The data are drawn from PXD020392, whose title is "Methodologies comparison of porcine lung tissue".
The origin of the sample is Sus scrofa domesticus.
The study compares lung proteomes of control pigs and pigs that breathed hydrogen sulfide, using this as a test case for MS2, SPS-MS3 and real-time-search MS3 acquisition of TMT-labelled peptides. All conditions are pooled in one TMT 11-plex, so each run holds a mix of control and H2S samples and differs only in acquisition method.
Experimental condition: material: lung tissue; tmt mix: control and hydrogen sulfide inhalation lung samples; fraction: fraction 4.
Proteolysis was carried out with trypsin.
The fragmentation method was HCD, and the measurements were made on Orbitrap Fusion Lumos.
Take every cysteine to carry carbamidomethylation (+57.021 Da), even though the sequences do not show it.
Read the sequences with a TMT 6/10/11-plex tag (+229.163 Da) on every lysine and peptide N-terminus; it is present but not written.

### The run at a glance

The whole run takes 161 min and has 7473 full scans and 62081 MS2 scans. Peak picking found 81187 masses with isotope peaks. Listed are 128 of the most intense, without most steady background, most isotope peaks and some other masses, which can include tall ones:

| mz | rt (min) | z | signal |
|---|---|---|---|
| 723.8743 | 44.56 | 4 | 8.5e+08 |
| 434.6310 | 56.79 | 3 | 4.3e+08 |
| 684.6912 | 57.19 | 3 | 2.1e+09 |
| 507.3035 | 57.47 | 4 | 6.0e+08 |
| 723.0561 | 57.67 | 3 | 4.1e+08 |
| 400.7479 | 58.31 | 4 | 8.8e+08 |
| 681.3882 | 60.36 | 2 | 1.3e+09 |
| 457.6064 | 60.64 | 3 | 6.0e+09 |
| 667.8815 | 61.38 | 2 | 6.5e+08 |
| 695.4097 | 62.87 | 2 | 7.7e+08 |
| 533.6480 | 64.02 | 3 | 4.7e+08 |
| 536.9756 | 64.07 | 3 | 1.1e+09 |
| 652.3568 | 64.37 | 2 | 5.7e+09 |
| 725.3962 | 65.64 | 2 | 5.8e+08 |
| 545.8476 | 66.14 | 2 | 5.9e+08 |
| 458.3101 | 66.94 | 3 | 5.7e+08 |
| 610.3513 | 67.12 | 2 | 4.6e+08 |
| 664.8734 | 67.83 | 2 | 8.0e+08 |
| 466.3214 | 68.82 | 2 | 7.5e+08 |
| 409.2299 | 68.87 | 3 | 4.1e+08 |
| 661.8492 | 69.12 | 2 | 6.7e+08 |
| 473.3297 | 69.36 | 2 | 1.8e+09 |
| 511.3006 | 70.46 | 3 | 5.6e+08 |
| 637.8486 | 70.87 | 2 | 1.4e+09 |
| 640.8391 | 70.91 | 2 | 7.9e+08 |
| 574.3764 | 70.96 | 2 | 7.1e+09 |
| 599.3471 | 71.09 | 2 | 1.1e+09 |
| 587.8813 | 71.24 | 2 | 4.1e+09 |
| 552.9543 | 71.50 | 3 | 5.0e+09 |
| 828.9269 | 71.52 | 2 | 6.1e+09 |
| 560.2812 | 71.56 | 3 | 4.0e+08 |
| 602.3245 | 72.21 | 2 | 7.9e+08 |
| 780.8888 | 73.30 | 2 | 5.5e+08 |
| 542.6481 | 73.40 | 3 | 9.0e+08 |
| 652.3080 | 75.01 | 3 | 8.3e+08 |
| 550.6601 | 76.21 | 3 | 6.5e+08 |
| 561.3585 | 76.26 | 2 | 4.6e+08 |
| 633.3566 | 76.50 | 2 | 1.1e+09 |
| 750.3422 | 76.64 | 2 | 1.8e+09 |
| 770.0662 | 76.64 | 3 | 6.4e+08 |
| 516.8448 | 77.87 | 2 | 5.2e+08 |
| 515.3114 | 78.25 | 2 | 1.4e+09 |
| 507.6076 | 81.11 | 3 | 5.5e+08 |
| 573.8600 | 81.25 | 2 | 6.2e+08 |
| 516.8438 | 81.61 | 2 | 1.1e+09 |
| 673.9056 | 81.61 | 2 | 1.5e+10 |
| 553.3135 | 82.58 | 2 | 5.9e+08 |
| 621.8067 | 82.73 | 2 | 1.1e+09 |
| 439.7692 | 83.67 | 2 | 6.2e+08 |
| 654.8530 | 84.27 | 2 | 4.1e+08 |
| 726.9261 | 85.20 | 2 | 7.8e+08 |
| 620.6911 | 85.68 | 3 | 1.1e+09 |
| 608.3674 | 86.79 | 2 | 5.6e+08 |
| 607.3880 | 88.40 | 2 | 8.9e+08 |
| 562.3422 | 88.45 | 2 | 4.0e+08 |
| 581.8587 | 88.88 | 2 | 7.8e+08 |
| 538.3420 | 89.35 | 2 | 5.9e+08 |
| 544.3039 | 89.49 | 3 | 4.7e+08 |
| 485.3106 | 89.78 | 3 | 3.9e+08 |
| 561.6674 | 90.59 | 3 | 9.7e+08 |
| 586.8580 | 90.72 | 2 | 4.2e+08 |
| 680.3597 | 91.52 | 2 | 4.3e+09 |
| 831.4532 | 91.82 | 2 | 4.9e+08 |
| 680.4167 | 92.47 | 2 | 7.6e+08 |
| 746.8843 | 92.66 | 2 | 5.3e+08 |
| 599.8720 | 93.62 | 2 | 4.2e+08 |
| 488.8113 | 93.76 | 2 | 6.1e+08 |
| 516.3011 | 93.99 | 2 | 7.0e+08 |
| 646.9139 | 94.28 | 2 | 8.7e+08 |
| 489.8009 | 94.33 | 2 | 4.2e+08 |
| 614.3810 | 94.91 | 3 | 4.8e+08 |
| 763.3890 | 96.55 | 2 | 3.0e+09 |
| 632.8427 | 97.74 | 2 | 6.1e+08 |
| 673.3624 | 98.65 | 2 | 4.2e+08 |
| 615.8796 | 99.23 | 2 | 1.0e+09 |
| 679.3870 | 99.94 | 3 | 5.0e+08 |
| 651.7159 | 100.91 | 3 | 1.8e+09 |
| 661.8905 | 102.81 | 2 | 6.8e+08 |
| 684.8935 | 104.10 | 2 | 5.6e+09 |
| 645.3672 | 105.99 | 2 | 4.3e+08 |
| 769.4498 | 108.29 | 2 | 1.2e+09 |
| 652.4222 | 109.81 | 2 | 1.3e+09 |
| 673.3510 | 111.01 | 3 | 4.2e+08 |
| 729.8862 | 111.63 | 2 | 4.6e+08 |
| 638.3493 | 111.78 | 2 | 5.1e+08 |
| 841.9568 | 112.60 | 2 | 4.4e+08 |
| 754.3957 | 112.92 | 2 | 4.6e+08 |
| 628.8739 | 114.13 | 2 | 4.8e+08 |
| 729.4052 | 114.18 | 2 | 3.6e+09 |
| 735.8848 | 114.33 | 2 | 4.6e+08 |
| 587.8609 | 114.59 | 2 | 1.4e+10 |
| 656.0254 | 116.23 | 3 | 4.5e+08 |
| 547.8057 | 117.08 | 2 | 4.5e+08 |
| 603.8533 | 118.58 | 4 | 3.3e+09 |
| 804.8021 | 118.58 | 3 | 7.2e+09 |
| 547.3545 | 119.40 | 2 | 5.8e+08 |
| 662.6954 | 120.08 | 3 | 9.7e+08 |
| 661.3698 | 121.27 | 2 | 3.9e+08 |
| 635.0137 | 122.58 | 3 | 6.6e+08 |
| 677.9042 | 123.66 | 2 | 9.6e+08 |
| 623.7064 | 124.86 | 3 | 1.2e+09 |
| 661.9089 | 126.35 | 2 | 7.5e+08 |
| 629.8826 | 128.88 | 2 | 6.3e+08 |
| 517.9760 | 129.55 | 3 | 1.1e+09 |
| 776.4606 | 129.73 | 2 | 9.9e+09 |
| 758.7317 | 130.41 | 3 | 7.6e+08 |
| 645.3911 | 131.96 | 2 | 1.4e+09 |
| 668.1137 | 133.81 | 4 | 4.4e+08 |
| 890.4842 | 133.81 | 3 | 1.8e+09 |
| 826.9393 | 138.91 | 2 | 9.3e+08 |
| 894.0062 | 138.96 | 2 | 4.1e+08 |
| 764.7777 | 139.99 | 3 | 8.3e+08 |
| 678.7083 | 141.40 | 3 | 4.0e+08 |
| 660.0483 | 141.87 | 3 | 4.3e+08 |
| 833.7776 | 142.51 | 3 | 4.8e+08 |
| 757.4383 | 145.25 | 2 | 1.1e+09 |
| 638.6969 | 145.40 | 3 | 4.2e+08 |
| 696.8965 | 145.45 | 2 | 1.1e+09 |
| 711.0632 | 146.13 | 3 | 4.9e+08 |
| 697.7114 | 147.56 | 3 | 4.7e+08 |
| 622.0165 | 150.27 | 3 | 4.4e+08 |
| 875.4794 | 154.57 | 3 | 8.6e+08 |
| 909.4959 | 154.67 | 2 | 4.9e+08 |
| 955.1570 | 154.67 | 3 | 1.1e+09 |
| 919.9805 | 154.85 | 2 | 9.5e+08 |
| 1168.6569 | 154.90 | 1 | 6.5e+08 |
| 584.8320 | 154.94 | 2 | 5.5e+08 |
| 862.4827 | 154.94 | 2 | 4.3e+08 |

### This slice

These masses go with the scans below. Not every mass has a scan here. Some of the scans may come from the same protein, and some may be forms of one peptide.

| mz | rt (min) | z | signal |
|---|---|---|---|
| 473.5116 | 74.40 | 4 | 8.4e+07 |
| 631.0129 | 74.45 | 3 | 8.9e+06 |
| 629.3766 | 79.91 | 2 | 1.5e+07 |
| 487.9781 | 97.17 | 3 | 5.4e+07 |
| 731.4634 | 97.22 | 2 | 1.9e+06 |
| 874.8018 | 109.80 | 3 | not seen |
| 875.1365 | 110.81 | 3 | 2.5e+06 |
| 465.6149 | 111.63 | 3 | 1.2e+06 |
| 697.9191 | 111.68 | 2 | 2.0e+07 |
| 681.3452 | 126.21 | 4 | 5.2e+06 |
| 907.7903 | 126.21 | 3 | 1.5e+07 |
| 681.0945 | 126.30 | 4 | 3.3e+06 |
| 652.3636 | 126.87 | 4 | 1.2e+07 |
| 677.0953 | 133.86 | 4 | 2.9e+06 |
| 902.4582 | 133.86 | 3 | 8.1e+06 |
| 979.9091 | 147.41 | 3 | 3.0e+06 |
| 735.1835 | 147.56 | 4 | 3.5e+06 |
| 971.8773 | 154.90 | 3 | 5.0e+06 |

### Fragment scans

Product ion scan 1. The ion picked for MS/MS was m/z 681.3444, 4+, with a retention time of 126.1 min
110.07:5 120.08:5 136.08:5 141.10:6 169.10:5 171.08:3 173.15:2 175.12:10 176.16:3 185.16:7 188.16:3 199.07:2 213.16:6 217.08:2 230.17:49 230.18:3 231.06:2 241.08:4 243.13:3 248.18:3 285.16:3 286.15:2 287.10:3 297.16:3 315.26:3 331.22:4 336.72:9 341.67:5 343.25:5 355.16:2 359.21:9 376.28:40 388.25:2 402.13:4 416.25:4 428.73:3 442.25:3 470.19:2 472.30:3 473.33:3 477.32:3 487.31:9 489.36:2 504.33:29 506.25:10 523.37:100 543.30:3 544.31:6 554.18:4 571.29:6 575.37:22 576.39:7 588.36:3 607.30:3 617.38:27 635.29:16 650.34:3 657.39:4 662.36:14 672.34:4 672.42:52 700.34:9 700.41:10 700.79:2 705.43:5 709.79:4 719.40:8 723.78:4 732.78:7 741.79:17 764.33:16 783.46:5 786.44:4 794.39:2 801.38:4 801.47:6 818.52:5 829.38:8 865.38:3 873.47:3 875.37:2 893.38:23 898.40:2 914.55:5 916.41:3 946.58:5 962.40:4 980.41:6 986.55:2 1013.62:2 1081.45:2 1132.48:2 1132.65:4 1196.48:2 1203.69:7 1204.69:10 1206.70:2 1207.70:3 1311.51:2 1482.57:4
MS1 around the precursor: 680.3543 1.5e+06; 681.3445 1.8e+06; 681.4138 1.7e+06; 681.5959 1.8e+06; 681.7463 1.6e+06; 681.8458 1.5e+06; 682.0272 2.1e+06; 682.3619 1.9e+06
Peaks accounted for:
m/z 376.28: y_1 +K
m/z 504.33: y_2 +Q
m/z 575.37: y_3 +A
m/z 672.42: y_4 +P
m/z 336.72: y_4 2+
m/z 801.47: y_5 +E
m/z 914.55: y_6 +L
m/z 1013.62: y_7 +V
m/z 359.21: b_1 +E
m/z 506.25: b_2 +M[Oxidation]
m/z 635.29: b_3 +E
m/z 764.33: b_4 +E
m/z 893.38: b_5 +E
m/z 980.41: b_6 +S
m/z 1081.45: b_7 +T
m/z 1196.48: b_8 +D
m/z 1311.51: b_9 +D
m/z 1482.57: b_11 +NG
m/z 487.31: y_2-NH3
m/z 783.46: y_5-H2O
m/z 442.25: b_2-CH4SO
m/z 571.29: b_3-CH4SO
m/z 700.34: b_4-CH4SO
m/z 829.38: b_5-CH4SO
m/z 875.37: b_5-H2O
m/z 916.41: b_6-CH4SO
m/z 962.40: b_6-H2O
m/z 1132.48: b_8-CH4SO
m/z 331.22: a_1
m/z 607.30: a_3
m/z 865.38: a_5
m/z 285.16: int NGI
m/z 287.10: int DNG
m/z 297.16: int PAQ
m/z 402.13: int DDNG
m/z 230.17: tag ion
Leading candidate: EM[Oxidation]EEESTDDNGILVLEPAQK selected as M+1
Conf.: 0.99

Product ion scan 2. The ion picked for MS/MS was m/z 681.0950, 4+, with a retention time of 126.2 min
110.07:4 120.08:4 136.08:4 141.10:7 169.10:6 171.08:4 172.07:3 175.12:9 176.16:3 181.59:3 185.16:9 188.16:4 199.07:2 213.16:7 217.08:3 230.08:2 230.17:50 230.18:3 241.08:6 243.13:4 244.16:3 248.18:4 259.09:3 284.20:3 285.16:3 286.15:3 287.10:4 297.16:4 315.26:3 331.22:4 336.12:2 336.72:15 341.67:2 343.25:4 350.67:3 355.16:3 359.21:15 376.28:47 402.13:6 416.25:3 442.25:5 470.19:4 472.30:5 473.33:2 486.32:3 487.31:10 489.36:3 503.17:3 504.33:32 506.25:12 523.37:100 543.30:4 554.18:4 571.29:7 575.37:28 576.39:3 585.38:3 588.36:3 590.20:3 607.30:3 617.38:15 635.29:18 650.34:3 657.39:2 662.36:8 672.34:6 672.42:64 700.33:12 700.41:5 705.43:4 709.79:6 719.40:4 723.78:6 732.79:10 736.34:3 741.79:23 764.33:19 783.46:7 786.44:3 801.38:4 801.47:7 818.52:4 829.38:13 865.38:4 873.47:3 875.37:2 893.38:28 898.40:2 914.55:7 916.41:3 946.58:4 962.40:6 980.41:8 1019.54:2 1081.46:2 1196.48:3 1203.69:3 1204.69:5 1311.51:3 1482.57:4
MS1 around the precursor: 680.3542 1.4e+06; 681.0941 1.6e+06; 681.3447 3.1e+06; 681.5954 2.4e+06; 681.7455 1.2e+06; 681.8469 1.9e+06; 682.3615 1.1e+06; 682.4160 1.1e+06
Peaks accounted for:
m/z 376.28: y_1 +K
m/z 504.33: y_2 +Q
m/z 575.37: y_3 +A
m/z 672.42: y_4 +P
m/z 336.72: y_4 2+
m/z 801.47: y_5 +E
m/z 914.55: y_6 +L
m/z 359.21: b_1 +E
m/z 506.25: b_2 +M[Oxidation]
m/z 635.29: b_3 +E
m/z 764.33: b_4 +E
m/z 893.38: b_5 +E
m/z 980.41: b_6 +S
m/z 1081.46: b_7 +T
m/z 1196.48: b_8 +D
m/z 1311.51: b_9 +D
m/z 1482.57: b_11 +NG
m/z 486.32: y_2-H2O
m/z 487.31: y_2-NH3
m/z 244.16: y_2-NH3 2+
m/z 783.46: y_5-H2O
m/z 442.25: b_2-CH4SO
m/z 571.29: b_3-CH4SO
m/z 700.33: b_4-CH4SO
m/z 829.38: b_5-CH4SO
m/z 875.37: b_5-H2O
m/z 916.41: b_6-CH4SO
m/z 962.40: b_6-H2O
m/z 331.22: a_1
m/z 607.30: a_3
m/z 736.34: a_4
m/z 865.38: a_5
m/z 141.10: int PA-CO
m/z 169.10: int PA
m/z 172.07: int NG
m/z 185.16: int LV-CO
m/z 199.07: int ES-H2O
m/z 213.16: int LV
m/z 217.08: int ES
m/z 230.08: int DN
m/z 241.08: int EE-H2O
m/z 243.13: int LE
m/z 259.09: int EE
m/z 284.20: int GIL
m/z 285.16: int NGI
m/z 287.10: int DNG
m/z 297.16: int PAQ
m/z 402.13: int DDNG
m/z 230.17: tag ion
Leading candidate: EM[Oxidation]EEESTDDNGILVLEPAQK
Conf.: 0.99

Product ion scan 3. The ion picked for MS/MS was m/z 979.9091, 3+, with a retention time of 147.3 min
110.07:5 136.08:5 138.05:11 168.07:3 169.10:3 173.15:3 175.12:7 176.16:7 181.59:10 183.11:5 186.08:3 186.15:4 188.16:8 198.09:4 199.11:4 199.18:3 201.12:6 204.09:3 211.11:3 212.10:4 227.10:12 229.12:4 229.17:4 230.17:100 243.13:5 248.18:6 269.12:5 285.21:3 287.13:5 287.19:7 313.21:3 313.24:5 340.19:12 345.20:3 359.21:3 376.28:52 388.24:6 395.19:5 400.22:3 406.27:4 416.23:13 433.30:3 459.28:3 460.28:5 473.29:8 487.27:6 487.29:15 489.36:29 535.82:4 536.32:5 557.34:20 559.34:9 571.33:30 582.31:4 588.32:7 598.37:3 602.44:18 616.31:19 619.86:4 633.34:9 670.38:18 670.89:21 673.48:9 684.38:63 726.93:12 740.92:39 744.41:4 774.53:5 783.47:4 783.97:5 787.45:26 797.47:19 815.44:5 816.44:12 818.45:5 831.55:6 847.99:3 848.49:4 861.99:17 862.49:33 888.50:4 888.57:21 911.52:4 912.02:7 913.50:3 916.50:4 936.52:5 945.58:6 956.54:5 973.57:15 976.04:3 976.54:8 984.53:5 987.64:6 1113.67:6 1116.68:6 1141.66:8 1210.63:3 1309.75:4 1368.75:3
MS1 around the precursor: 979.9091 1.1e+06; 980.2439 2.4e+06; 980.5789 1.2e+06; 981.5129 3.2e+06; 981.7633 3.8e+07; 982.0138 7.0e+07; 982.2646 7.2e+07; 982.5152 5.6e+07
Peaks accounted for:
m/z 376.28: y_1 +K
m/z 489.36: y_2 +L
m/z 602.44: y_3 +L
m/z 673.48: y_4 +A
m/z 774.53: y_5 +T
m/z 831.55: y_6 +G
m/z 888.57: y_7 +G
m/z 987.64: y_8 +V
m/z 1116.68: y_9 +E
m/z 287.19: b_1 +G
m/z 416.23: b_2 +E
m/z 487.27: b_3 +A
m/z 616.31: b_4 +E
m/z 973.57: b_5 +K
m/z 487.29: b_5 2+
m/z 535.82: b_6 2+ +P
m/z 1141.66: b_7 +A
m/z 571.33: b_7 2+
m/z 619.86: b_8 2+ +P
m/z 684.38: b_9 2+ +E
m/z 740.92: b_10 2+ +L
m/z 797.47: b_11 2+ +L
m/z 861.99: b_12 2+ +E
m/z 911.52: b_13 2+ +V
m/z 976.04: b_14 2+ +E
m/z 956.54: b_5-NH3
m/z 388.24: a_2
m/z 459.28: a_3
m/z 588.32: a_4
m/z 945.58: a_5
m/z 1113.67: a_7
m/z 169.10: int PA
m/z 199.11: int PE-CO
m/z 201.12: int EV-CO
m/z 211.11: int EV-H2O
m/z 227.10: int PE
m/z 229.12: int EV
m/z 243.13: int EL
m/z 287.13: int GGTA
m/z 340.19: int PEL
m/z 395.19: int PAPE
m/z 582.31: int PELLE
m/z 230.17: tag ion
m/z 862.49: b_12 2+ isotope
m/z 912.02: b_13 2+ isotope
Leading candidate: GEAEKPAPELLEVEVGGTALLK
Conf.: 0.99

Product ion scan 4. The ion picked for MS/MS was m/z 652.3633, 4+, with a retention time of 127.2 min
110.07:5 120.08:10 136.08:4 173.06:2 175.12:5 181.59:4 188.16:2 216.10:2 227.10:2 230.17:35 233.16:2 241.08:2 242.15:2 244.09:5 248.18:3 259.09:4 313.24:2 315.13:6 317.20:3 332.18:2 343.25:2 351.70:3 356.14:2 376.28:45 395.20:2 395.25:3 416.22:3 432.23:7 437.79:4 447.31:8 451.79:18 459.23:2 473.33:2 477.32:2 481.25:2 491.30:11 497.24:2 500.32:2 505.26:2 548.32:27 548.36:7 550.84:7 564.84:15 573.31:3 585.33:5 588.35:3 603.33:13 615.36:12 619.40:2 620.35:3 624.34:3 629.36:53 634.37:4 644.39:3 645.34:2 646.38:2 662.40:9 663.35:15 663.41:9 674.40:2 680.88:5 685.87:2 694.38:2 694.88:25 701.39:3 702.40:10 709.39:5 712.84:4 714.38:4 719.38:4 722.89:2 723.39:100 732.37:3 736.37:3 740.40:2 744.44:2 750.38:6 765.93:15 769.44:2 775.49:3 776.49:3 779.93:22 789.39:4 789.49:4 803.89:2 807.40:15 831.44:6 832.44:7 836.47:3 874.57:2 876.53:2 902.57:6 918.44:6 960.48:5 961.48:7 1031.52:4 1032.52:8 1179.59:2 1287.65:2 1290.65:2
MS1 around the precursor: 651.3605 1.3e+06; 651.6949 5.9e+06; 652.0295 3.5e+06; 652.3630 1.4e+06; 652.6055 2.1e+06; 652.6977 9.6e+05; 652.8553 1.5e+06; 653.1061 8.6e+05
Peaks accounted for:
m/z 376.28: y_1 +K
m/z 491.30: y_2 +D
m/z 548.32: y_3 +G
m/z 663.35: y_4 +N[Deamidated]
m/z 332.18: y_4 2+
m/z 750.38: y_5 +S
m/z 807.40: y_6 +G
m/z 573.31: y_17 4+
m/z 317.20: b_1 +S
m/z 432.23: b_2 +D
m/z 789.49: b_3 +K
m/z 395.25: b_3 2+
m/z 902.57: b_4 +L
m/z 451.79: b_4 2+
m/z 500.32: b_5 2+ +P
m/z 564.84: b_6 2+ +E
m/z 629.36: b_7 2+ +E
m/z 694.88: b_8 2+ +M
m/z 723.39: b_9 2+ +G
m/z 779.93: b_10 2+ +L
m/z 836.47: b_11 2+ +L
m/z 645.34: y_4-H2O
m/z 732.37: y_5-H2O
m/z 789.39: y_6-H2O
m/z 395.20: y_6-H2O 2+
m/z 918.44: y_7-NH3
m/z 459.23: y_7-H2O 2+
m/z 1031.52: y_8-NH3
m/z 620.35: b_7-H2O 2+
m/z 685.87: b_8-H2O 2+
m/z 714.38: b_9-H2O 2+
m/z 874.57: a_4
m/z 173.06: int N[Deamidated]G
m/z 227.10: int PE
m/z 241.08: int EE-H2O
m/z 242.15: int LQ
m/z 259.09: int EE
m/z 356.14: int PEE
m/z 230.17: tag ion
Leading candidate: SDKLPEEMGLLQGSN[Deamidated]GDK
Conf.: 0.90

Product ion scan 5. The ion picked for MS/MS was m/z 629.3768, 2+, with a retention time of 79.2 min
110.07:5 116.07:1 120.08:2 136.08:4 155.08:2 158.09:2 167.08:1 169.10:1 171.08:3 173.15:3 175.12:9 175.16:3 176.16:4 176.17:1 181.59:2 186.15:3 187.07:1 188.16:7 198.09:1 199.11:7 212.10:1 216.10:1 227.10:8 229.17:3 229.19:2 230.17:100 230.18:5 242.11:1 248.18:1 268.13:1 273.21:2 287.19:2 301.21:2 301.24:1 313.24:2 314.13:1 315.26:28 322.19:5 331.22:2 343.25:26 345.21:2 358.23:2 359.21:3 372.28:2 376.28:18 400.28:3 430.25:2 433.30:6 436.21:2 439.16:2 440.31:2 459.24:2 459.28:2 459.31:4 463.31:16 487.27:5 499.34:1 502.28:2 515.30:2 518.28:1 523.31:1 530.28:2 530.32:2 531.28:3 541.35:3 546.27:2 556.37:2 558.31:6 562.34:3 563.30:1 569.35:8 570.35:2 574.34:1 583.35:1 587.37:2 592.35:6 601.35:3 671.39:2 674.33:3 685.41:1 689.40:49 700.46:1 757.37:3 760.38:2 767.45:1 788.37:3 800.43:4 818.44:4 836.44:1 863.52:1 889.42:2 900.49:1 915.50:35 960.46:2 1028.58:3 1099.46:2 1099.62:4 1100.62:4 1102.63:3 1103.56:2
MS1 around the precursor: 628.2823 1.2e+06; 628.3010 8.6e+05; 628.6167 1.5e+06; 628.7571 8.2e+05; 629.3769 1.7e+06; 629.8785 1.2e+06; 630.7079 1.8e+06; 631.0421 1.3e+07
Peaks accounted for:
m/z 376.28: y_1 +K
m/z 463.31: y_2 +S
m/z 592.35: y_3 +E
m/z 689.40: y_4 +P
m/z 345.21: y_4 2+
m/z 818.44: y_5 +E
m/z 915.50: y_6 +P
m/z 343.25: b_1 +L
m/z 440.31: b_2 +P
m/z 569.35: b_3 +E
m/z 574.34: y_3-H2O
m/z 671.39: y_4-H2O
m/z 800.43: y_5-H2O
m/z 315.26: a_1
m/z 541.35: a_3
m/z 314.13: int PES
m/z 230.17: tag ion
Leading candidate: LPEPESK
Conf.: 0.99

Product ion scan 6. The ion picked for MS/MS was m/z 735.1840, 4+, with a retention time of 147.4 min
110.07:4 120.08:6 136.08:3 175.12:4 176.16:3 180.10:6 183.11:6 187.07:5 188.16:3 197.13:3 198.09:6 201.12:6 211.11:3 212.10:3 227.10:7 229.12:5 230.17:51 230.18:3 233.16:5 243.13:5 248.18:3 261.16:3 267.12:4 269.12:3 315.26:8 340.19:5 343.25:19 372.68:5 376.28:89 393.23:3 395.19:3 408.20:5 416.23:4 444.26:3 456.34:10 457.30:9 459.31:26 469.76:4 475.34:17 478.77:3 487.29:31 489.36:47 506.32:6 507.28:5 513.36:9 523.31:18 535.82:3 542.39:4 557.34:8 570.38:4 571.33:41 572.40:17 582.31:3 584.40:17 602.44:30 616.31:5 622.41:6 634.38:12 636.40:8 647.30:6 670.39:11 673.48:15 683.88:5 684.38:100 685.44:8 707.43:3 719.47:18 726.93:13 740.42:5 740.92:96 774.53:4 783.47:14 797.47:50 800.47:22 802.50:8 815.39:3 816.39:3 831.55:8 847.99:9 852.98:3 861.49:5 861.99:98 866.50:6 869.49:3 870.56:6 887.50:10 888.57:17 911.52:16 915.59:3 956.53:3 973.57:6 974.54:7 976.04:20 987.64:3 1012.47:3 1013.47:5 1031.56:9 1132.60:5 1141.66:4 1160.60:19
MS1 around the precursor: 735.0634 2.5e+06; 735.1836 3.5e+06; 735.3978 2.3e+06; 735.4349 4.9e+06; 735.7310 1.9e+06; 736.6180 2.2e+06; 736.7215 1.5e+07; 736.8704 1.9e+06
The same neutral mass as scan 3, in a different charge state and at about the same time. Shared peaks include scan 3's y_1, y_2, y_3, y_4, y_5, y_6, y_7 and y_8.
Peaks accounted for:
m/z 376.28: y_1 +K
m/z 489.36: y_2 +L
m/z 602.44: y_3 +L
m/z 673.48: y_4 +A
m/z 774.53: y_5 +T
m/z 831.55: y_6 +G
m/z 888.57: y_7 +G
m/z 987.64: y_8 +V
m/z 416.23: b_2 +GE
m/z 616.31: b_4 +AE
m/z 973.57: b_5 +K
m/z 487.29: b_5 2+
m/z 535.82: b_6 2+ +P
m/z 1141.66: b_7 +A
m/z 571.33: b_7 2+
m/z 684.38: b_9 2+ +PE
m/z 740.92: b_10 2+ +L
m/z 797.47: b_11 2+ +L
m/z 861.99: b_12 2+ +E
m/z 911.52: b_13 2+ +V
m/z 976.04: b_14 2+ +E
m/z 870.56: y_7-H2O
m/z 852.98: b_12-H2O 2+
m/z 201.12: int EV-CO
m/z 211.11: int EV-H2O
m/z 227.10: int PE
m/z 229.12: int EV
m/z 243.13: int EL
m/z 340.19: int PEL
m/z 395.19: int PAPE
m/z 582.31: int PELLE
m/z 230.17: tag ion
Leading candidate: GEAEKPAPELLEVEVGGTALLK
Conf.: 0.99

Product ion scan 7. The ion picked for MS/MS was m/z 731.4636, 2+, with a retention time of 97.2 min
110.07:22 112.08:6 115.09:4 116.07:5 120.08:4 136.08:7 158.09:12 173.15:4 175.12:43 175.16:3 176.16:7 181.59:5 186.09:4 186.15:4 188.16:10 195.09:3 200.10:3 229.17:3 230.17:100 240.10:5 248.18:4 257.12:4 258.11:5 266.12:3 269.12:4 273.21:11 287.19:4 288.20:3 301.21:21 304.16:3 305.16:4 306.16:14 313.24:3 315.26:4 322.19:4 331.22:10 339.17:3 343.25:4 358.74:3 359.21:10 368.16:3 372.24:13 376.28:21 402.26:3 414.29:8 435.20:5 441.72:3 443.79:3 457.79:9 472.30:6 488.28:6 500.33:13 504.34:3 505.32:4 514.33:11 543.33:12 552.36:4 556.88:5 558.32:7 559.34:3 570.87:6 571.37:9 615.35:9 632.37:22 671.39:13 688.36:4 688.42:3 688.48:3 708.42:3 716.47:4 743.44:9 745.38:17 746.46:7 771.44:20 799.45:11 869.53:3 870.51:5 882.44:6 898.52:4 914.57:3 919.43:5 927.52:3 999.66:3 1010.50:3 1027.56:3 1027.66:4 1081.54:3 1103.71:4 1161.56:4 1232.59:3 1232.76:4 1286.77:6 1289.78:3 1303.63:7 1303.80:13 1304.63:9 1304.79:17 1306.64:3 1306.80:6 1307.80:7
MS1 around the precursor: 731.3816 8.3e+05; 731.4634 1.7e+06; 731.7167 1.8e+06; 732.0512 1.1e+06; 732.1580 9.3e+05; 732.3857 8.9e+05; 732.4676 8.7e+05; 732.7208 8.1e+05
Peaks accounted for:
m/z 175.12: y_1 +R
m/z 322.19: y_2 +F
m/z 746.46: y_6
m/z 1103.71: y_7 +K
m/z 552.36: y_7 2+
m/z 359.21: b_1 +E
m/z 716.47: b_2 +K
m/z 914.57: b_4 +PT
m/z 457.79: b_4 2+
m/z 1027.66: b_5 +L
m/z 514.33: b_5 2+
m/z 570.87: b_6 2+ +I
m/z 158.09: y_1-NH3
m/z 305.16: y_2-NH3
m/z 632.37: y_5-NH3
m/z 331.22: a_1
m/z 688.48: a_2
m/z 999.66: a_5
m/z 120.08: Imm-F
m/z 230.17: tag ion
Leading candidate: EKPTLIFR
Conf.: 0.90

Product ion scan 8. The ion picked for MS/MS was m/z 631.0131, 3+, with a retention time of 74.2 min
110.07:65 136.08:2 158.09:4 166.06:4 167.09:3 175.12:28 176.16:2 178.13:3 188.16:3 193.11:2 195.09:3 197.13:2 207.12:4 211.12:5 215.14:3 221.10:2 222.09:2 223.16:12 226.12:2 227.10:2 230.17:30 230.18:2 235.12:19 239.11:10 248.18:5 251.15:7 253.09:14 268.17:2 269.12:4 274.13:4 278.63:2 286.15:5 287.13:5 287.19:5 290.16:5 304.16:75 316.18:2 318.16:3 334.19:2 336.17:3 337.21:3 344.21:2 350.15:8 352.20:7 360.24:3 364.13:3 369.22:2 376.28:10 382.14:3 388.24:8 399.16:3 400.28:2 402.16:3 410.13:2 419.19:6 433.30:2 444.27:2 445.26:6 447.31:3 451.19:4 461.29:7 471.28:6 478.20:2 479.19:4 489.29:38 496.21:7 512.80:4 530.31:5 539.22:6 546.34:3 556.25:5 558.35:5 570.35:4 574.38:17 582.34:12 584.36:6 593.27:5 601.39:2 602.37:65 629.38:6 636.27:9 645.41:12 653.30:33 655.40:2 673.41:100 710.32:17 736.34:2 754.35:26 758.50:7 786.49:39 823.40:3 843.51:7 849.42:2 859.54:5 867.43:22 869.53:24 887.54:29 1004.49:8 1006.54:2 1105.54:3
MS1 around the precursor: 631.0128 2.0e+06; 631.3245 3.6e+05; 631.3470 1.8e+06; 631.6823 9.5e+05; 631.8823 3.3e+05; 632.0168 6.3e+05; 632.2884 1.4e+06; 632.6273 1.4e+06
Peaks accounted for:
m/z 175.12: y_1 +R
m/z 304.16: y_2 +E
m/z 419.19: y_3 +D
m/z 556.25: y_4 +H
m/z 278.63: y_4 2+
m/z 653.30: y_5 +P
m/z 754.35: y_6 +T
m/z 867.43: y_7 +I
m/z 1004.49: y_8 +H
m/z 1105.54: y_9 +T
m/z 287.19: b_1 +G
m/z 388.24: b_2 +T
m/z 489.29: b_3 +T
m/z 602.37: b_4 +L
m/z 673.41: b_5 +A
m/z 786.49: b_6 +L
m/z 887.54: b_7 +T
m/z 512.80: b_8 2+ +H
m/z 158.09: y_1-NH3
m/z 286.15: y_2-H2O
m/z 287.13: y_2-NH3
m/z 402.16: y_3-NH3
m/z 539.22: y_4-NH3
m/z 636.27: y_5-NH3
m/z 736.34: y_6-H2O
m/z 849.42: y_7-H2O
m/z 471.28: b_3-H2O
m/z 584.36: b_4-H2O
m/z 655.40: b_5-H2O
m/z 869.53: b_7-H2O
m/z 360.24: a_2
m/z 461.29: a_3
m/z 574.38: a_4
m/z 645.41: a_5
m/z 758.50: a_6
m/z 859.54: a_7
m/z 197.13: int TL-H2O
m/z 207.12: int PH-CO
m/z 211.12: int TH-CO
m/z 215.14: int TL
m/z 221.10: int TH-H2O
m/z 223.16: int HI-CO
m/z 235.12: int PH
m/z 239.11: int TH
m/z 251.15: int HI
m/z 253.09: int HD
m/z 318.16: int TPH-H2O
m/z 334.19: int LTH-H2O
m/z 336.17: int TPH
m/z 350.15: int PHD
m/z 352.20: int LTH
m/z 364.13: int HDE-H2O
m/z 382.14: int HDE
m/z 451.19: int TPHD
m/z 479.19: int PHDE
m/z 110.07: Imm-H
m/z 230.17: tag ion
Leading candidate: GTTLALTHITPHDER
Conf.: 0.99

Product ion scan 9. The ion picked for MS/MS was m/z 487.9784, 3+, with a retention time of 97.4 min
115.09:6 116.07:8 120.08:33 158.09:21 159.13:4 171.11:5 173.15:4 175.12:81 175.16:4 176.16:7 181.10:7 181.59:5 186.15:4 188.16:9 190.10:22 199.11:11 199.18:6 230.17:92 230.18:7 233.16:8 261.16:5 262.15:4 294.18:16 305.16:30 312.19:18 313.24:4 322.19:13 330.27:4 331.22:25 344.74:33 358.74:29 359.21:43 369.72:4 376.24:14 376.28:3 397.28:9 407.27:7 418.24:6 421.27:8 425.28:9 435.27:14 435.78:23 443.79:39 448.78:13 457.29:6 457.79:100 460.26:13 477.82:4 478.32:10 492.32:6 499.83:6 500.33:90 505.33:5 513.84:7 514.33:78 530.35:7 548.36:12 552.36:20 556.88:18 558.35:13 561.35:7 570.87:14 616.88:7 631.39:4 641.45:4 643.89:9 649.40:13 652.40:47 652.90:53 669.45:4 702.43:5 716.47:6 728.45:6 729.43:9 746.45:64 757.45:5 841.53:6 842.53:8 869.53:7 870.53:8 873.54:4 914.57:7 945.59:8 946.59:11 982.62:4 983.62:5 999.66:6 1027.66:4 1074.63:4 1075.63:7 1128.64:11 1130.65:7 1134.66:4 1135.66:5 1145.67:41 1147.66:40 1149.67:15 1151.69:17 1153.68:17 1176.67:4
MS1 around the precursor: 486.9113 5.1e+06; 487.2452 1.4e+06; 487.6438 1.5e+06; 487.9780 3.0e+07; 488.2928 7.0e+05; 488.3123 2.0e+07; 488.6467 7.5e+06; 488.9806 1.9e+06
The same neutral mass as scan 7, in a different charge state and at about the same time. The peaks in common include that scan's b_4 2+, b_5, b_5 2+, b_6 2+, y_1, y_2, y_6 and y_7 2+.
Peaks accounted for:
m/z 175.12: y_1 +R
m/z 322.19: y_2 +F
m/z 435.27: y_3 +I
m/z 548.36: y_4 +L
m/z 649.40: y_5 +T
m/z 746.45: y_6 +P
m/z 552.36: y_7 2+ +K
m/z 359.21: b_1 +E
m/z 716.47: b_2 +K
m/z 358.74: b_2 2+
m/z 407.27: b_3 2+ +P
m/z 914.57: b_4 +T
m/z 457.79: b_4 2+
m/z 1027.66: b_5 +L
m/z 514.33: b_5 2+
m/z 570.87: b_6 2+ +I
m/z 158.09: y_1-NH3
m/z 305.16: y_2-NH3
m/z 418.24: y_3-NH3
m/z 631.39: y_5-H2O
m/z 728.45: y_6-H2O
m/z 729.43: y_6-NH3
m/z 448.78: b_4-H2O 2+
m/z 505.33: b_5-H2O 2+
m/z 331.22: a_1
m/z 999.66: a_5
m/z 171.11: int PT-CO
m/z 181.10: int PT-H2O
m/z 199.11: int PT
m/z 233.16: int IF-CO
m/z 261.16: int IF
m/z 294.18: int PTL-H2O
m/z 312.19: int PTL
m/z 425.28: int PTLI
m/z 669.45: int KPTL
m/z 120.08: Imm-F
m/z 230.17: tag ion
Leading candidate: EKPTLIFR
Conf.: 0.99

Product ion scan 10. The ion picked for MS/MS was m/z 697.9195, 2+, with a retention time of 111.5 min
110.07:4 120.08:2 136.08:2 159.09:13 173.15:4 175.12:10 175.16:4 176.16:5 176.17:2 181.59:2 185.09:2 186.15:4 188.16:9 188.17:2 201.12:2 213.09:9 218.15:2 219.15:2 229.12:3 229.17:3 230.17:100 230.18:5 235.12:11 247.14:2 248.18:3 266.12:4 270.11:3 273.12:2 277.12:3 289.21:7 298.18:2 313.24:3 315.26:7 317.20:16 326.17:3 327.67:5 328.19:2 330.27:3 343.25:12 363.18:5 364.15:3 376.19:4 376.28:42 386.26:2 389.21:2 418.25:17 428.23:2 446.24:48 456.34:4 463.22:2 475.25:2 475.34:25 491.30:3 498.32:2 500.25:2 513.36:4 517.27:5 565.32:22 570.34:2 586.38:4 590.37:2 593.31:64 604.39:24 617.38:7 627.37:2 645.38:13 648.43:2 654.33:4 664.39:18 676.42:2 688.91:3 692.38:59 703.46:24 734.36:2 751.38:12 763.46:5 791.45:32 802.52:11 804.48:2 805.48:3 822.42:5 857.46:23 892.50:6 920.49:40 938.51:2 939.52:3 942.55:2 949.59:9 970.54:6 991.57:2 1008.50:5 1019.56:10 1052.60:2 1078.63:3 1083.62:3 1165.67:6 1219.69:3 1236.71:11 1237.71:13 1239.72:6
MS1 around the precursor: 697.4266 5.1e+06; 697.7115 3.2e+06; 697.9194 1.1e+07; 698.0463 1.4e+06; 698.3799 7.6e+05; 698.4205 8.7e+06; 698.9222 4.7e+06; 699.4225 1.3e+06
Peaks accounted for:
m/z 376.28: y_1 +K
m/z 475.34: y_2 +V
m/z 604.39: y_3 +E
m/z 703.46: y_4 +V
m/z 802.52: y_5 +V
m/z 949.59: y_6 +F
m/z 1078.63: y_7 +E
m/z 317.20: b_1 +S
m/z 446.24: b_2 +E
m/z 593.31: b_3 +F
m/z 692.38: b_4 +V
m/z 791.45: b_5 +V
m/z 920.49: b_6 +E
m/z 1019.56: b_7 +V
m/z 586.38: y_3-H2O
m/z 428.23: b_2-H2O
m/z 289.21: a_1
m/z 418.25: a_2
m/z 565.32: a_3
m/z 664.39: a_4
m/z 763.46: a_5
m/z 892.50: a_6
m/z 991.57: a_7
m/z 688.91: p-H2O 2+
m/z 201.12: int VE-CO
m/z 219.15: int FV-CO
m/z 229.12: int VE
m/z 247.14: int FV
m/z 277.12: int EF
m/z 328.19: int VVE
m/z 376.19: int EFV
m/z 475.25: int EFVV
m/z 120.08: Imm-F
m/z 230.17: tag ion
Leading candidate: SEFVVEVK
Conf.: 0.99
Probably mixed in: LIGYQVDK [z=2] - b_2 456.34, y_2 491.30, b_3 513.36, y_3 590.37, b_4 676.42, b_5 804.48, y_6 938.51

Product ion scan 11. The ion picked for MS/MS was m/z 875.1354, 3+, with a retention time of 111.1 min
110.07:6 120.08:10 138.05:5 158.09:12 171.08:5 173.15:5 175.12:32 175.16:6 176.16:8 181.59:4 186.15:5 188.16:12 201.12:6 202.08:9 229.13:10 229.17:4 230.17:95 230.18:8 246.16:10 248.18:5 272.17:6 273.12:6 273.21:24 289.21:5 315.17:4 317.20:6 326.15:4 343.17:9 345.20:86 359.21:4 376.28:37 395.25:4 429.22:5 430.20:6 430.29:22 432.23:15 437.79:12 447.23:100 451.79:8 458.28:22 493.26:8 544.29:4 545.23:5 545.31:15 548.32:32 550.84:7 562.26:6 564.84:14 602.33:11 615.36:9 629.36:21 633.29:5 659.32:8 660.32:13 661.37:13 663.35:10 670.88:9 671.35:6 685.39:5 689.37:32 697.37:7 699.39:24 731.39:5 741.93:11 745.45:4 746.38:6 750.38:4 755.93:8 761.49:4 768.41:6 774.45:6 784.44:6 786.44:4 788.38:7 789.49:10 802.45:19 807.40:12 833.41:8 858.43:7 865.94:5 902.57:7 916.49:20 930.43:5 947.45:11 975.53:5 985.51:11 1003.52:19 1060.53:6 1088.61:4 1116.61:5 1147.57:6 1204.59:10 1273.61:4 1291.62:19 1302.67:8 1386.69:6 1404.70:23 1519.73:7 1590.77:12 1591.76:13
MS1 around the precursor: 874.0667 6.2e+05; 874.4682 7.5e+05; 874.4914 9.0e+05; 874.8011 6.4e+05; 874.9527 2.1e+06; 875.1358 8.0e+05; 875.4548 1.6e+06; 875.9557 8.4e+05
Peaks accounted for:
m/z 376.28: y_1 +K
m/z 246.16: y_2 2+ +D
m/z 548.32: y_3 +G
m/z 663.35: y_4 +N[Deamidated]
m/z 750.38: y_5 +S
m/z 807.40: y_6 +G
m/z 317.20: b_1 +S
m/z 432.23: b_2 +D
m/z 789.49: b_3 +K
m/z 395.25: b_3 2+
m/z 902.57: b_4 +L
m/z 451.79: b_4 2+
m/z 564.84: b_6 2+ +PE
m/z 629.36: b_7 2+ +E
m/z 731.39: b_9 2+ +M[Oxidation]G
m/z 289.21: a_1
m/z 761.49: a_3
m/z 230.17: tag ion
Leading candidate: SDKLPEEM[Oxidation]GLLQGSN[Deamidated]GDK selected as M+1
Conf.: 0.80

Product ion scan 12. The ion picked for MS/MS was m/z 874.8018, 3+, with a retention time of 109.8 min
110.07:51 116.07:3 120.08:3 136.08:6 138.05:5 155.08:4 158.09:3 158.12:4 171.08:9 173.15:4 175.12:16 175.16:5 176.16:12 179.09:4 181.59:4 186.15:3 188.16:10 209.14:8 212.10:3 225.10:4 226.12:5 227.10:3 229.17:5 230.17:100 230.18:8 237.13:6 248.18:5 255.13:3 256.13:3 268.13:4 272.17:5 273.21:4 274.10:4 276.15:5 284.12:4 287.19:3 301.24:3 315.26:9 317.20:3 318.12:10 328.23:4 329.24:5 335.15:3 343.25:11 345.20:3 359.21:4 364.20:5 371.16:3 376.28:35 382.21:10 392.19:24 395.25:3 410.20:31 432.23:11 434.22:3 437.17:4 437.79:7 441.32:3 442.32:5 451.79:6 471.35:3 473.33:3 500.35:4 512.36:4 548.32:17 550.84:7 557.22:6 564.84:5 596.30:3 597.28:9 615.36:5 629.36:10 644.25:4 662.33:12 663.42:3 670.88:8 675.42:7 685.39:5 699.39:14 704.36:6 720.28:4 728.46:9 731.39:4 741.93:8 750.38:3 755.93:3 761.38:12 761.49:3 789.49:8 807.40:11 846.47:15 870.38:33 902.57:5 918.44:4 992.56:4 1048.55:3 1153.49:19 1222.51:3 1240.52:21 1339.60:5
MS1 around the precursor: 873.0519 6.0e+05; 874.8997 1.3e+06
Against scan 4, the neutral mass is about 15.96 Da heavier. Recurring here: scan 4's b_4, b_4 2+, b_6 2+, b_7 2+, y_1, y_3, y_5 and y_6.
Peaks accounted for:
m/z 376.28: y_1 +K
m/z 548.32: y_3 +GD
m/z 750.38: y_5 +SN[Deamidated]
m/z 807.40: y_6 +G
m/z 1048.55: y_8 +LQ
m/z 317.20: b_1 +S
m/z 432.23: b_2 +D
m/z 789.49: b_3 +K
m/z 395.25: b_3 2+
m/z 902.57: b_4 +L
m/z 451.79: b_4 2+
m/z 564.84: b_6 2+ +PE
m/z 629.36: b_7 2+ +E
m/z 731.39: b_9 2+ +M[Oxidation]G
m/z 918.44: y_7-NH3
m/z 761.49: a_3
m/z 230.17: tag ion
Leading candidate: SDKLPEEM[Oxidation]GLLQGSN[Deamidated]GDK
Conf.: 0.98

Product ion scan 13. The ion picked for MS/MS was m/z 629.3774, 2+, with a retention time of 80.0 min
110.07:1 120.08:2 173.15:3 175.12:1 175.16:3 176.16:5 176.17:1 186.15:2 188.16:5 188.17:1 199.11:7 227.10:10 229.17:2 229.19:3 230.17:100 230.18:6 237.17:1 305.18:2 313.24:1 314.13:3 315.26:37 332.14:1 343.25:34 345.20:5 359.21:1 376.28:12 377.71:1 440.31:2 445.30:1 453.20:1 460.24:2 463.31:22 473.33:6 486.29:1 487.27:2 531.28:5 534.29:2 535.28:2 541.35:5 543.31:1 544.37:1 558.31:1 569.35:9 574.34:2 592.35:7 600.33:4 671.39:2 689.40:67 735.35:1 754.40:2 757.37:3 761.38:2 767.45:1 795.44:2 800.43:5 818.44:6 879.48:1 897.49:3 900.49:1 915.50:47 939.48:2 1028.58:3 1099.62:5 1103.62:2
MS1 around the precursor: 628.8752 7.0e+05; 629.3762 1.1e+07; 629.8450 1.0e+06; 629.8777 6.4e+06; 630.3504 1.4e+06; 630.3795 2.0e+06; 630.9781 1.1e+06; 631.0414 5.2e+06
The same precursor as scan 5. The peaks in common include scan 5's b_3, y_1, y_2, y_3, y_4, y_4 2+, y_5 and y_6.
Peaks accounted for:
m/z 376.28: y_1 +K
m/z 463.31: y_2 +S
m/z 592.35: y_3 +E
m/z 689.40: y_4 +P
m/z 345.20: y_4 2+
m/z 818.44: y_5 +E
m/z 915.50: y_6 +P
m/z 343.25: b_1 +L
m/z 440.31: b_2 +P
m/z 569.35: b_3 +E
m/z 795.44: b_5 +PE
m/z 445.30: y_2-H2O
m/z 574.34: y_3-H2O
m/z 671.39: y_4-H2O
m/z 800.43: y_5-H2O
m/z 897.49: y_6-H2O
m/z 315.26: a_1
m/z 541.35: a_3
m/z 767.45: a_5
m/z 199.11: int PE-CO
m/z 227.10: int PE
m/z 314.13: int PES
m/z 453.20: int PEPE
m/z 230.17: tag ion
Leading candidate: LPEPESK
Conf.: 0.99

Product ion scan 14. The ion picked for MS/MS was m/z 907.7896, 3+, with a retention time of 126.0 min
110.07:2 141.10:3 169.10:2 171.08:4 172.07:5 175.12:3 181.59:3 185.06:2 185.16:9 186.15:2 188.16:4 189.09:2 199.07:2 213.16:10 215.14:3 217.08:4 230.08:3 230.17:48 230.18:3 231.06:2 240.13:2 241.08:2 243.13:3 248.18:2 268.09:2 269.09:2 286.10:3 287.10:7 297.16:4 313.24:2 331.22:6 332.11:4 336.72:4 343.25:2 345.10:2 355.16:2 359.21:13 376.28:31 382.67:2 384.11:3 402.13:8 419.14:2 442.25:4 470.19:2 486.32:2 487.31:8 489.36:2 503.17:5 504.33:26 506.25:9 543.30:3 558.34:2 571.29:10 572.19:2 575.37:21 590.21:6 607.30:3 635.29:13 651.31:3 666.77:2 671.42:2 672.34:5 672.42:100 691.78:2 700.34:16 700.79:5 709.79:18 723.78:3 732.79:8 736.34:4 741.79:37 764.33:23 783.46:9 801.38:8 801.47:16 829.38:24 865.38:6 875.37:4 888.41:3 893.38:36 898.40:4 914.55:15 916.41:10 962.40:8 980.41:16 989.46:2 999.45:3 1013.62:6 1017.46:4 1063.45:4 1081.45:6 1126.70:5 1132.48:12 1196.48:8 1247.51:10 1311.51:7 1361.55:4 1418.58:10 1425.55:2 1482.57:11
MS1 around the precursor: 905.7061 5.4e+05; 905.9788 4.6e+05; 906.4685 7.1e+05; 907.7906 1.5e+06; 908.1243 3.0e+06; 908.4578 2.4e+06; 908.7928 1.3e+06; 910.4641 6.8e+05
The same neutral mass as scan 2, at another charge and at about the same time. Recurring here: scan 2's b_11, y_1, y_2, y_3, y_4, y_4 2+, y_5 and y_6.
Peaks accounted for:
m/z 376.28: y_1 +K
m/z 504.33: y_2 +Q
m/z 575.37: y_3 +A
m/z 672.42: y_4 +P
m/z 336.72: y_4 2+
m/z 801.47: y_5 +E
m/z 914.55: y_6 +L
m/z 1013.62: y_7 +V
m/z 1126.70: y_8 +L
m/z 359.21: b_1 +E
m/z 506.25: b_2 +M[Oxidation]
m/z 635.29: b_3 +E
m/z 764.33: b_4 +E
m/z 893.38: b_5 +E
m/z 980.41: b_6 +S
m/z 1081.45: b_7 +T
m/z 1196.48: b_8 +D
m/z 1311.51: b_9 +D
m/z 1425.55: b_10 +N
m/z 1482.57: b_11 +G
m/z 486.32: y_2-H2O
m/z 487.31: y_2-NH3
m/z 558.34: y_3-NH3
m/z 783.46: y_5-H2O
m/z 442.25: b_2-CH4SO
m/z 571.29: b_3-CH4SO
m/z 700.34: b_4-CH4SO
m/z 829.38: b_5-CH4SO
m/z 875.37: b_5-H2O
m/z 916.41: b_6-CH4SO
m/z 962.40: b_6-H2O
m/z 1017.46: b_7-CH4SO
m/z 1063.45: b_7-H2O
m/z 1132.48: b_8-CH4SO
m/z 1247.51: b_9-CH4SO
m/z 1361.55: b_10-CH4SO
m/z 1418.58: b_11-CH4SO
m/z 331.22: a_1
m/z 607.30: a_3
m/z 736.34: a_4
m/z 865.38: a_5
m/z 141.10: int PA-CO
m/z 169.10: int PA
m/z 171.08: int ST-H2O
m/z 172.07: int NG
m/z 185.16: int LV-CO
m/z 189.09: int ST
m/z 199.07: int ES-H2O
m/z 213.16: int LV
m/z 215.14: int LE-CO
m/z 217.08: int ES
m/z 230.08: int DN
m/z 231.06: int DD
m/z 243.13: int LE
m/z 287.10: int DNG
m/z 297.16: int PAQ
m/z 332.11: int TDD
m/z 345.10: int DDN
m/z 402.13: int DDNG
m/z 419.14: int STDD
m/z 230.17: tag ion
Leading candidate: EM[Oxidation]EEESTDDNGILVLEPAQK
Conf.: 0.99

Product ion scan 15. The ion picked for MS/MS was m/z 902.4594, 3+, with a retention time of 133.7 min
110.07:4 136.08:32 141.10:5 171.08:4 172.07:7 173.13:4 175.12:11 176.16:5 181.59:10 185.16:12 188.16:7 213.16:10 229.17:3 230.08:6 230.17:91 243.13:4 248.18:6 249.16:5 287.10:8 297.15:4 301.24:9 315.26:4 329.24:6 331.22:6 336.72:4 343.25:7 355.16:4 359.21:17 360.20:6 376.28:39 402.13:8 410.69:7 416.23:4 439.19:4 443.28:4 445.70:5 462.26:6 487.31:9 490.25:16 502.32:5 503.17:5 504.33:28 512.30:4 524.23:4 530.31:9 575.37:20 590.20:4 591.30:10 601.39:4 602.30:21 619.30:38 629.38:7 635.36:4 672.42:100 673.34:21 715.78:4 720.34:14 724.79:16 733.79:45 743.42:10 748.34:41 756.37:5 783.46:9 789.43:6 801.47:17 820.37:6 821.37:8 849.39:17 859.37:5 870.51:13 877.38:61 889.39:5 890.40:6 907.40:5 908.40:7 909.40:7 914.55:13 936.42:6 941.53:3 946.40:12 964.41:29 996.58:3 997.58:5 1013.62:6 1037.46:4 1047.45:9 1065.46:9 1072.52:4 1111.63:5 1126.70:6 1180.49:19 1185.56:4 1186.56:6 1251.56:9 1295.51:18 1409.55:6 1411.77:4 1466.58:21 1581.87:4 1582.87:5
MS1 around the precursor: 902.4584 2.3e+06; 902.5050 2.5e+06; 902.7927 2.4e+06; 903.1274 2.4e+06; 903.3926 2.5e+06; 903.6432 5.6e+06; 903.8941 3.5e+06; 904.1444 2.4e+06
Relative to scan 14, this peptide measures about 15.99 Da lighter. Recurring here: scan 14's y_2, y_3, y_4, y_4 2+, y_5, y_6, y_7 and y_8. Shifted by that mass: that scan's b_2 to 490.25, b_3 to 619.30, b_4 to 748.34, b_5 to 877.38, b_6 to 964.41.
Peaks accounted for:
m/z 376.28: y_1 +K
m/z 504.33: y_2 +Q
m/z 575.37: y_3 +A
m/z 672.42: y_4 +P
m/z 336.72: y_4 2+
m/z 801.47: y_5 +E
m/z 914.55: y_6 +L
m/z 1013.62: y_7 +V
m/z 1126.70: y_8 +L
m/z 359.21: b_1 +E
m/z 490.25: b_2 +M
m/z 619.30: b_3 +E
m/z 748.34: b_4 +E
m/z 877.38: b_5 +E
m/z 964.41: b_6 +S
m/z 1065.46: b_7 +T
m/z 1180.49: b_8 +D
m/z 1295.51: b_9 +D
m/z 1409.55: b_10 +N
m/z 1466.58: b_11 +G
m/z 487.31: y_2-NH3
m/z 783.46: y_5-H2O
m/z 859.37: b_5-H2O
m/z 946.40: b_6-H2O
m/z 1047.45: b_7-H2O
m/z 331.22: a_1
m/z 462.26: a_2
m/z 591.30: a_3
m/z 720.34: a_4
m/z 849.39: a_5
m/z 936.42: a_6
m/z 1037.46: a_7
m/z 172.07: int NG
m/z 185.16: int LV-CO
m/z 213.16: int LV
m/z 230.08: int DN
m/z 243.13: int LE
m/z 287.10: int DNG
m/z 297.15: int PAQ
m/z 402.13: int DDNG
m/z 230.17: tag ion
Leading candidate: EMEEESTDDNGILVLEPAQK
Conf.: 0.99
Probably mixed in: VNSVNPTVVLTAM[Oxidation]GR [z=2] - y_1 175.12, b_2 443.28, b_3 530.31, b_4 629.38, b_5 743.42, b_7 941.53

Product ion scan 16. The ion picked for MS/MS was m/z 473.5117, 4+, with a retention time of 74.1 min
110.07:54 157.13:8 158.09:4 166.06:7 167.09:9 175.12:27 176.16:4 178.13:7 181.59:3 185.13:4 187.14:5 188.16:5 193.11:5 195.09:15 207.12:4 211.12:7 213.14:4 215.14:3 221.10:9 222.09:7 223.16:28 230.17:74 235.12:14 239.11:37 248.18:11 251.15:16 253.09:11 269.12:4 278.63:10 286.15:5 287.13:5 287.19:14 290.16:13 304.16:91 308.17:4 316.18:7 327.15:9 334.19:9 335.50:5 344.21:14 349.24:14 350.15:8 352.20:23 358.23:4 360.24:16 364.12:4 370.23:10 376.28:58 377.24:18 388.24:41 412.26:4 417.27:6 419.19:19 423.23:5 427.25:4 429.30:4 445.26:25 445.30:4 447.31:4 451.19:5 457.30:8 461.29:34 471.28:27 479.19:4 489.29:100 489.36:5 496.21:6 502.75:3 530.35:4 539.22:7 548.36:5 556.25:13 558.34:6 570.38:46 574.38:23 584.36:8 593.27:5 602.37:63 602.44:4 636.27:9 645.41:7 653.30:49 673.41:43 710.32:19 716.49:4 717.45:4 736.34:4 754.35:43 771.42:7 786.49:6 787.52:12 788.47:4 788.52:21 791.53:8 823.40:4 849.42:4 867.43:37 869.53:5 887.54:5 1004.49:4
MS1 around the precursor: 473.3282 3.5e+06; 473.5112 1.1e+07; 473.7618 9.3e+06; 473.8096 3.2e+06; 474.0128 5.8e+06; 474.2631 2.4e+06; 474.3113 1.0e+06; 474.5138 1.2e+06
The same neutral mass as scan 8, in a different charge state and at about the same time. Shared peaks include that scan's y_2, y_3, y_4, y_4 2+, y_5, y_6, y_7 and y_8.
Peaks accounted for:
m/z 175.12: y_1 +R
m/z 304.16: y_2 +E
m/z 419.19: y_3 +D
m/z 556.25: y_4 +H
m/z 278.63: y_4 2+
m/z 653.30: y_5 +P
m/z 327.15: y_5 2+
m/z 754.35: y_6 +T
m/z 867.43: y_7 +I
m/z 1004.49: y_8 +H
m/z 502.75: y_8 2+
m/z 335.50: y_8 3+
m/z 287.19: b_1 +G
m/z 388.24: b_2 +T
m/z 489.29: b_3 +T
m/z 602.37: b_4 +L
m/z 673.41: b_5 +A
m/z 786.49: b_6 +L
m/z 887.54: b_7 +T
m/z 158.09: y_1-NH3
m/z 286.15: y_2-H2O
m/z 287.13: y_2-NH3
m/z 539.22: y_4-NH3
m/z 636.27: y_5-NH3
m/z 736.34: y_6-H2O
m/z 849.42: y_7-H2O
m/z 370.23: b_2-H2O
m/z 471.28: b_3-H2O
m/z 584.36: b_4-H2O
m/z 869.53: b_7-H2O
m/z 360.24: a_2
m/z 461.29: a_3
m/z 574.38: a_4
m/z 645.41: a_5
m/z 157.13: int LA-CO
m/z 185.13: int LA
m/z 187.14: int TL-CO
m/z 207.12: int PH-CO
m/z 211.12: int TH-CO
m/z 215.14: int TL
m/z 221.10: int TH-H2O
m/z 223.16: int HI-CO
m/z 235.12: int PH
m/z 239.11: int TH
m/z 251.15: int HI
m/z 253.09: int HD
m/z 334.19: int LTH-H2O
m/z 350.15: int PHD
m/z 352.20: int LTH
m/z 423.23: int ALTH
m/z 451.19: int TPHD
m/z 479.19: int PHDE
m/z 110.07: Imm-H
m/z 230.17: tag ion
Leading candidate: GTTLALTHITPHDER
Conf.: 0.99

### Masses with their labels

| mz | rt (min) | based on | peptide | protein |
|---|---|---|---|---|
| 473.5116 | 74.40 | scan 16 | GTTLALTHITPHDER | Cell surface glycoprotein MUC18 (A0A8D1FWI8) |
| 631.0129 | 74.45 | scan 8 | GTTLALTHITPHDER | Cell surface glycoprotein MUC18 (A0A8D1FWI8) |
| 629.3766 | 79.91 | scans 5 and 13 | LPEPESK | Cell surface glycoprotein MUC18 (A0A8D1FWI8) |
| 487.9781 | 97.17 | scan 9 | EKPTLIFR | Cell surface glycoprotein MUC18 (A0A8D1FWI8) |
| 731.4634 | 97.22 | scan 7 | EKPTLIFR | Cell surface glycoprotein MUC18 (A0A8D1FWI8) |
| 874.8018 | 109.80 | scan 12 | SDKLPEEM[Oxidation]GLLQGSN[Deamidated]GDK | Cell surface glycoprotein MUC18 (A0A8D1FWI8) |
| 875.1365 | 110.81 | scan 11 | SDKLPEEM[Oxidation]GLLQGSN[Deamidated]GDK selected as M+1 (uncertain) | Cell surface glycoprotein MUC18 (A0A8D1FWI8), if the peptide is right |
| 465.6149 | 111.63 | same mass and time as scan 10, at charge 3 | SEFVVEVK | Cell surface glycoprotein MUC18 (A0A8D1FWI8) |
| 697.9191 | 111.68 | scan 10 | SEFVVEVK | Cell surface glycoprotein MUC18 (A0A8D1FWI8) |
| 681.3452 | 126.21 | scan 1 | EM[Oxidation]EEESTDDNGILVLEPAQK selected as M+1 | Cell surface glycoprotein MUC18 (A0A8D1FWI8) |
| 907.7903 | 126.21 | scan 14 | EM[Oxidation]EEESTDDNGILVLEPAQK | Cell surface glycoprotein MUC18 (A0A8D1FWI8) |
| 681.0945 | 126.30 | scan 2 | EM[Oxidation]EEESTDDNGILVLEPAQK | Cell surface glycoprotein MUC18 (A0A8D1FWI8) |
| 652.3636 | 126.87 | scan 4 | SDKLPEEMGLLQGSN[Deamidated]GDK | Cell surface glycoprotein MUC18 (A0A8D1FWI8) |
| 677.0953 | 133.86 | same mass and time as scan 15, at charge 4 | EMEEESTDDNGILVLEPAQK | Cell surface glycoprotein MUC18 (A0A8D1FWI8) |
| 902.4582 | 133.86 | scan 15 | EMEEESTDDNGILVLEPAQK | Cell surface glycoprotein MUC18 (A0A8D1FWI8) |
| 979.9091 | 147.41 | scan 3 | GEAEKPAPELLEVEVGGTALLK | Cell surface glycoprotein MUC18 (A0A8D1FWI8) |
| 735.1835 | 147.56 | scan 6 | GEAEKPAPELLEVEVGGTALLK | Cell surface glycoprotein MUC18 (A0A8D1FWI8) |
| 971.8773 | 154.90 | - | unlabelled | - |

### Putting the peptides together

- Scans 1, 2, 3, 4, 5, 6, 7, 8, 9, 10, 12, 13, 14, 15 and 16: 7 peptides of Cell surface glycoprotein MUC18 (A0A8D1FWI8). These scans cover residues 26-47, 68-75, 98-112, 293-312, 544-550 and 598-623 of its 638 residues. Scan 11 may belong here too.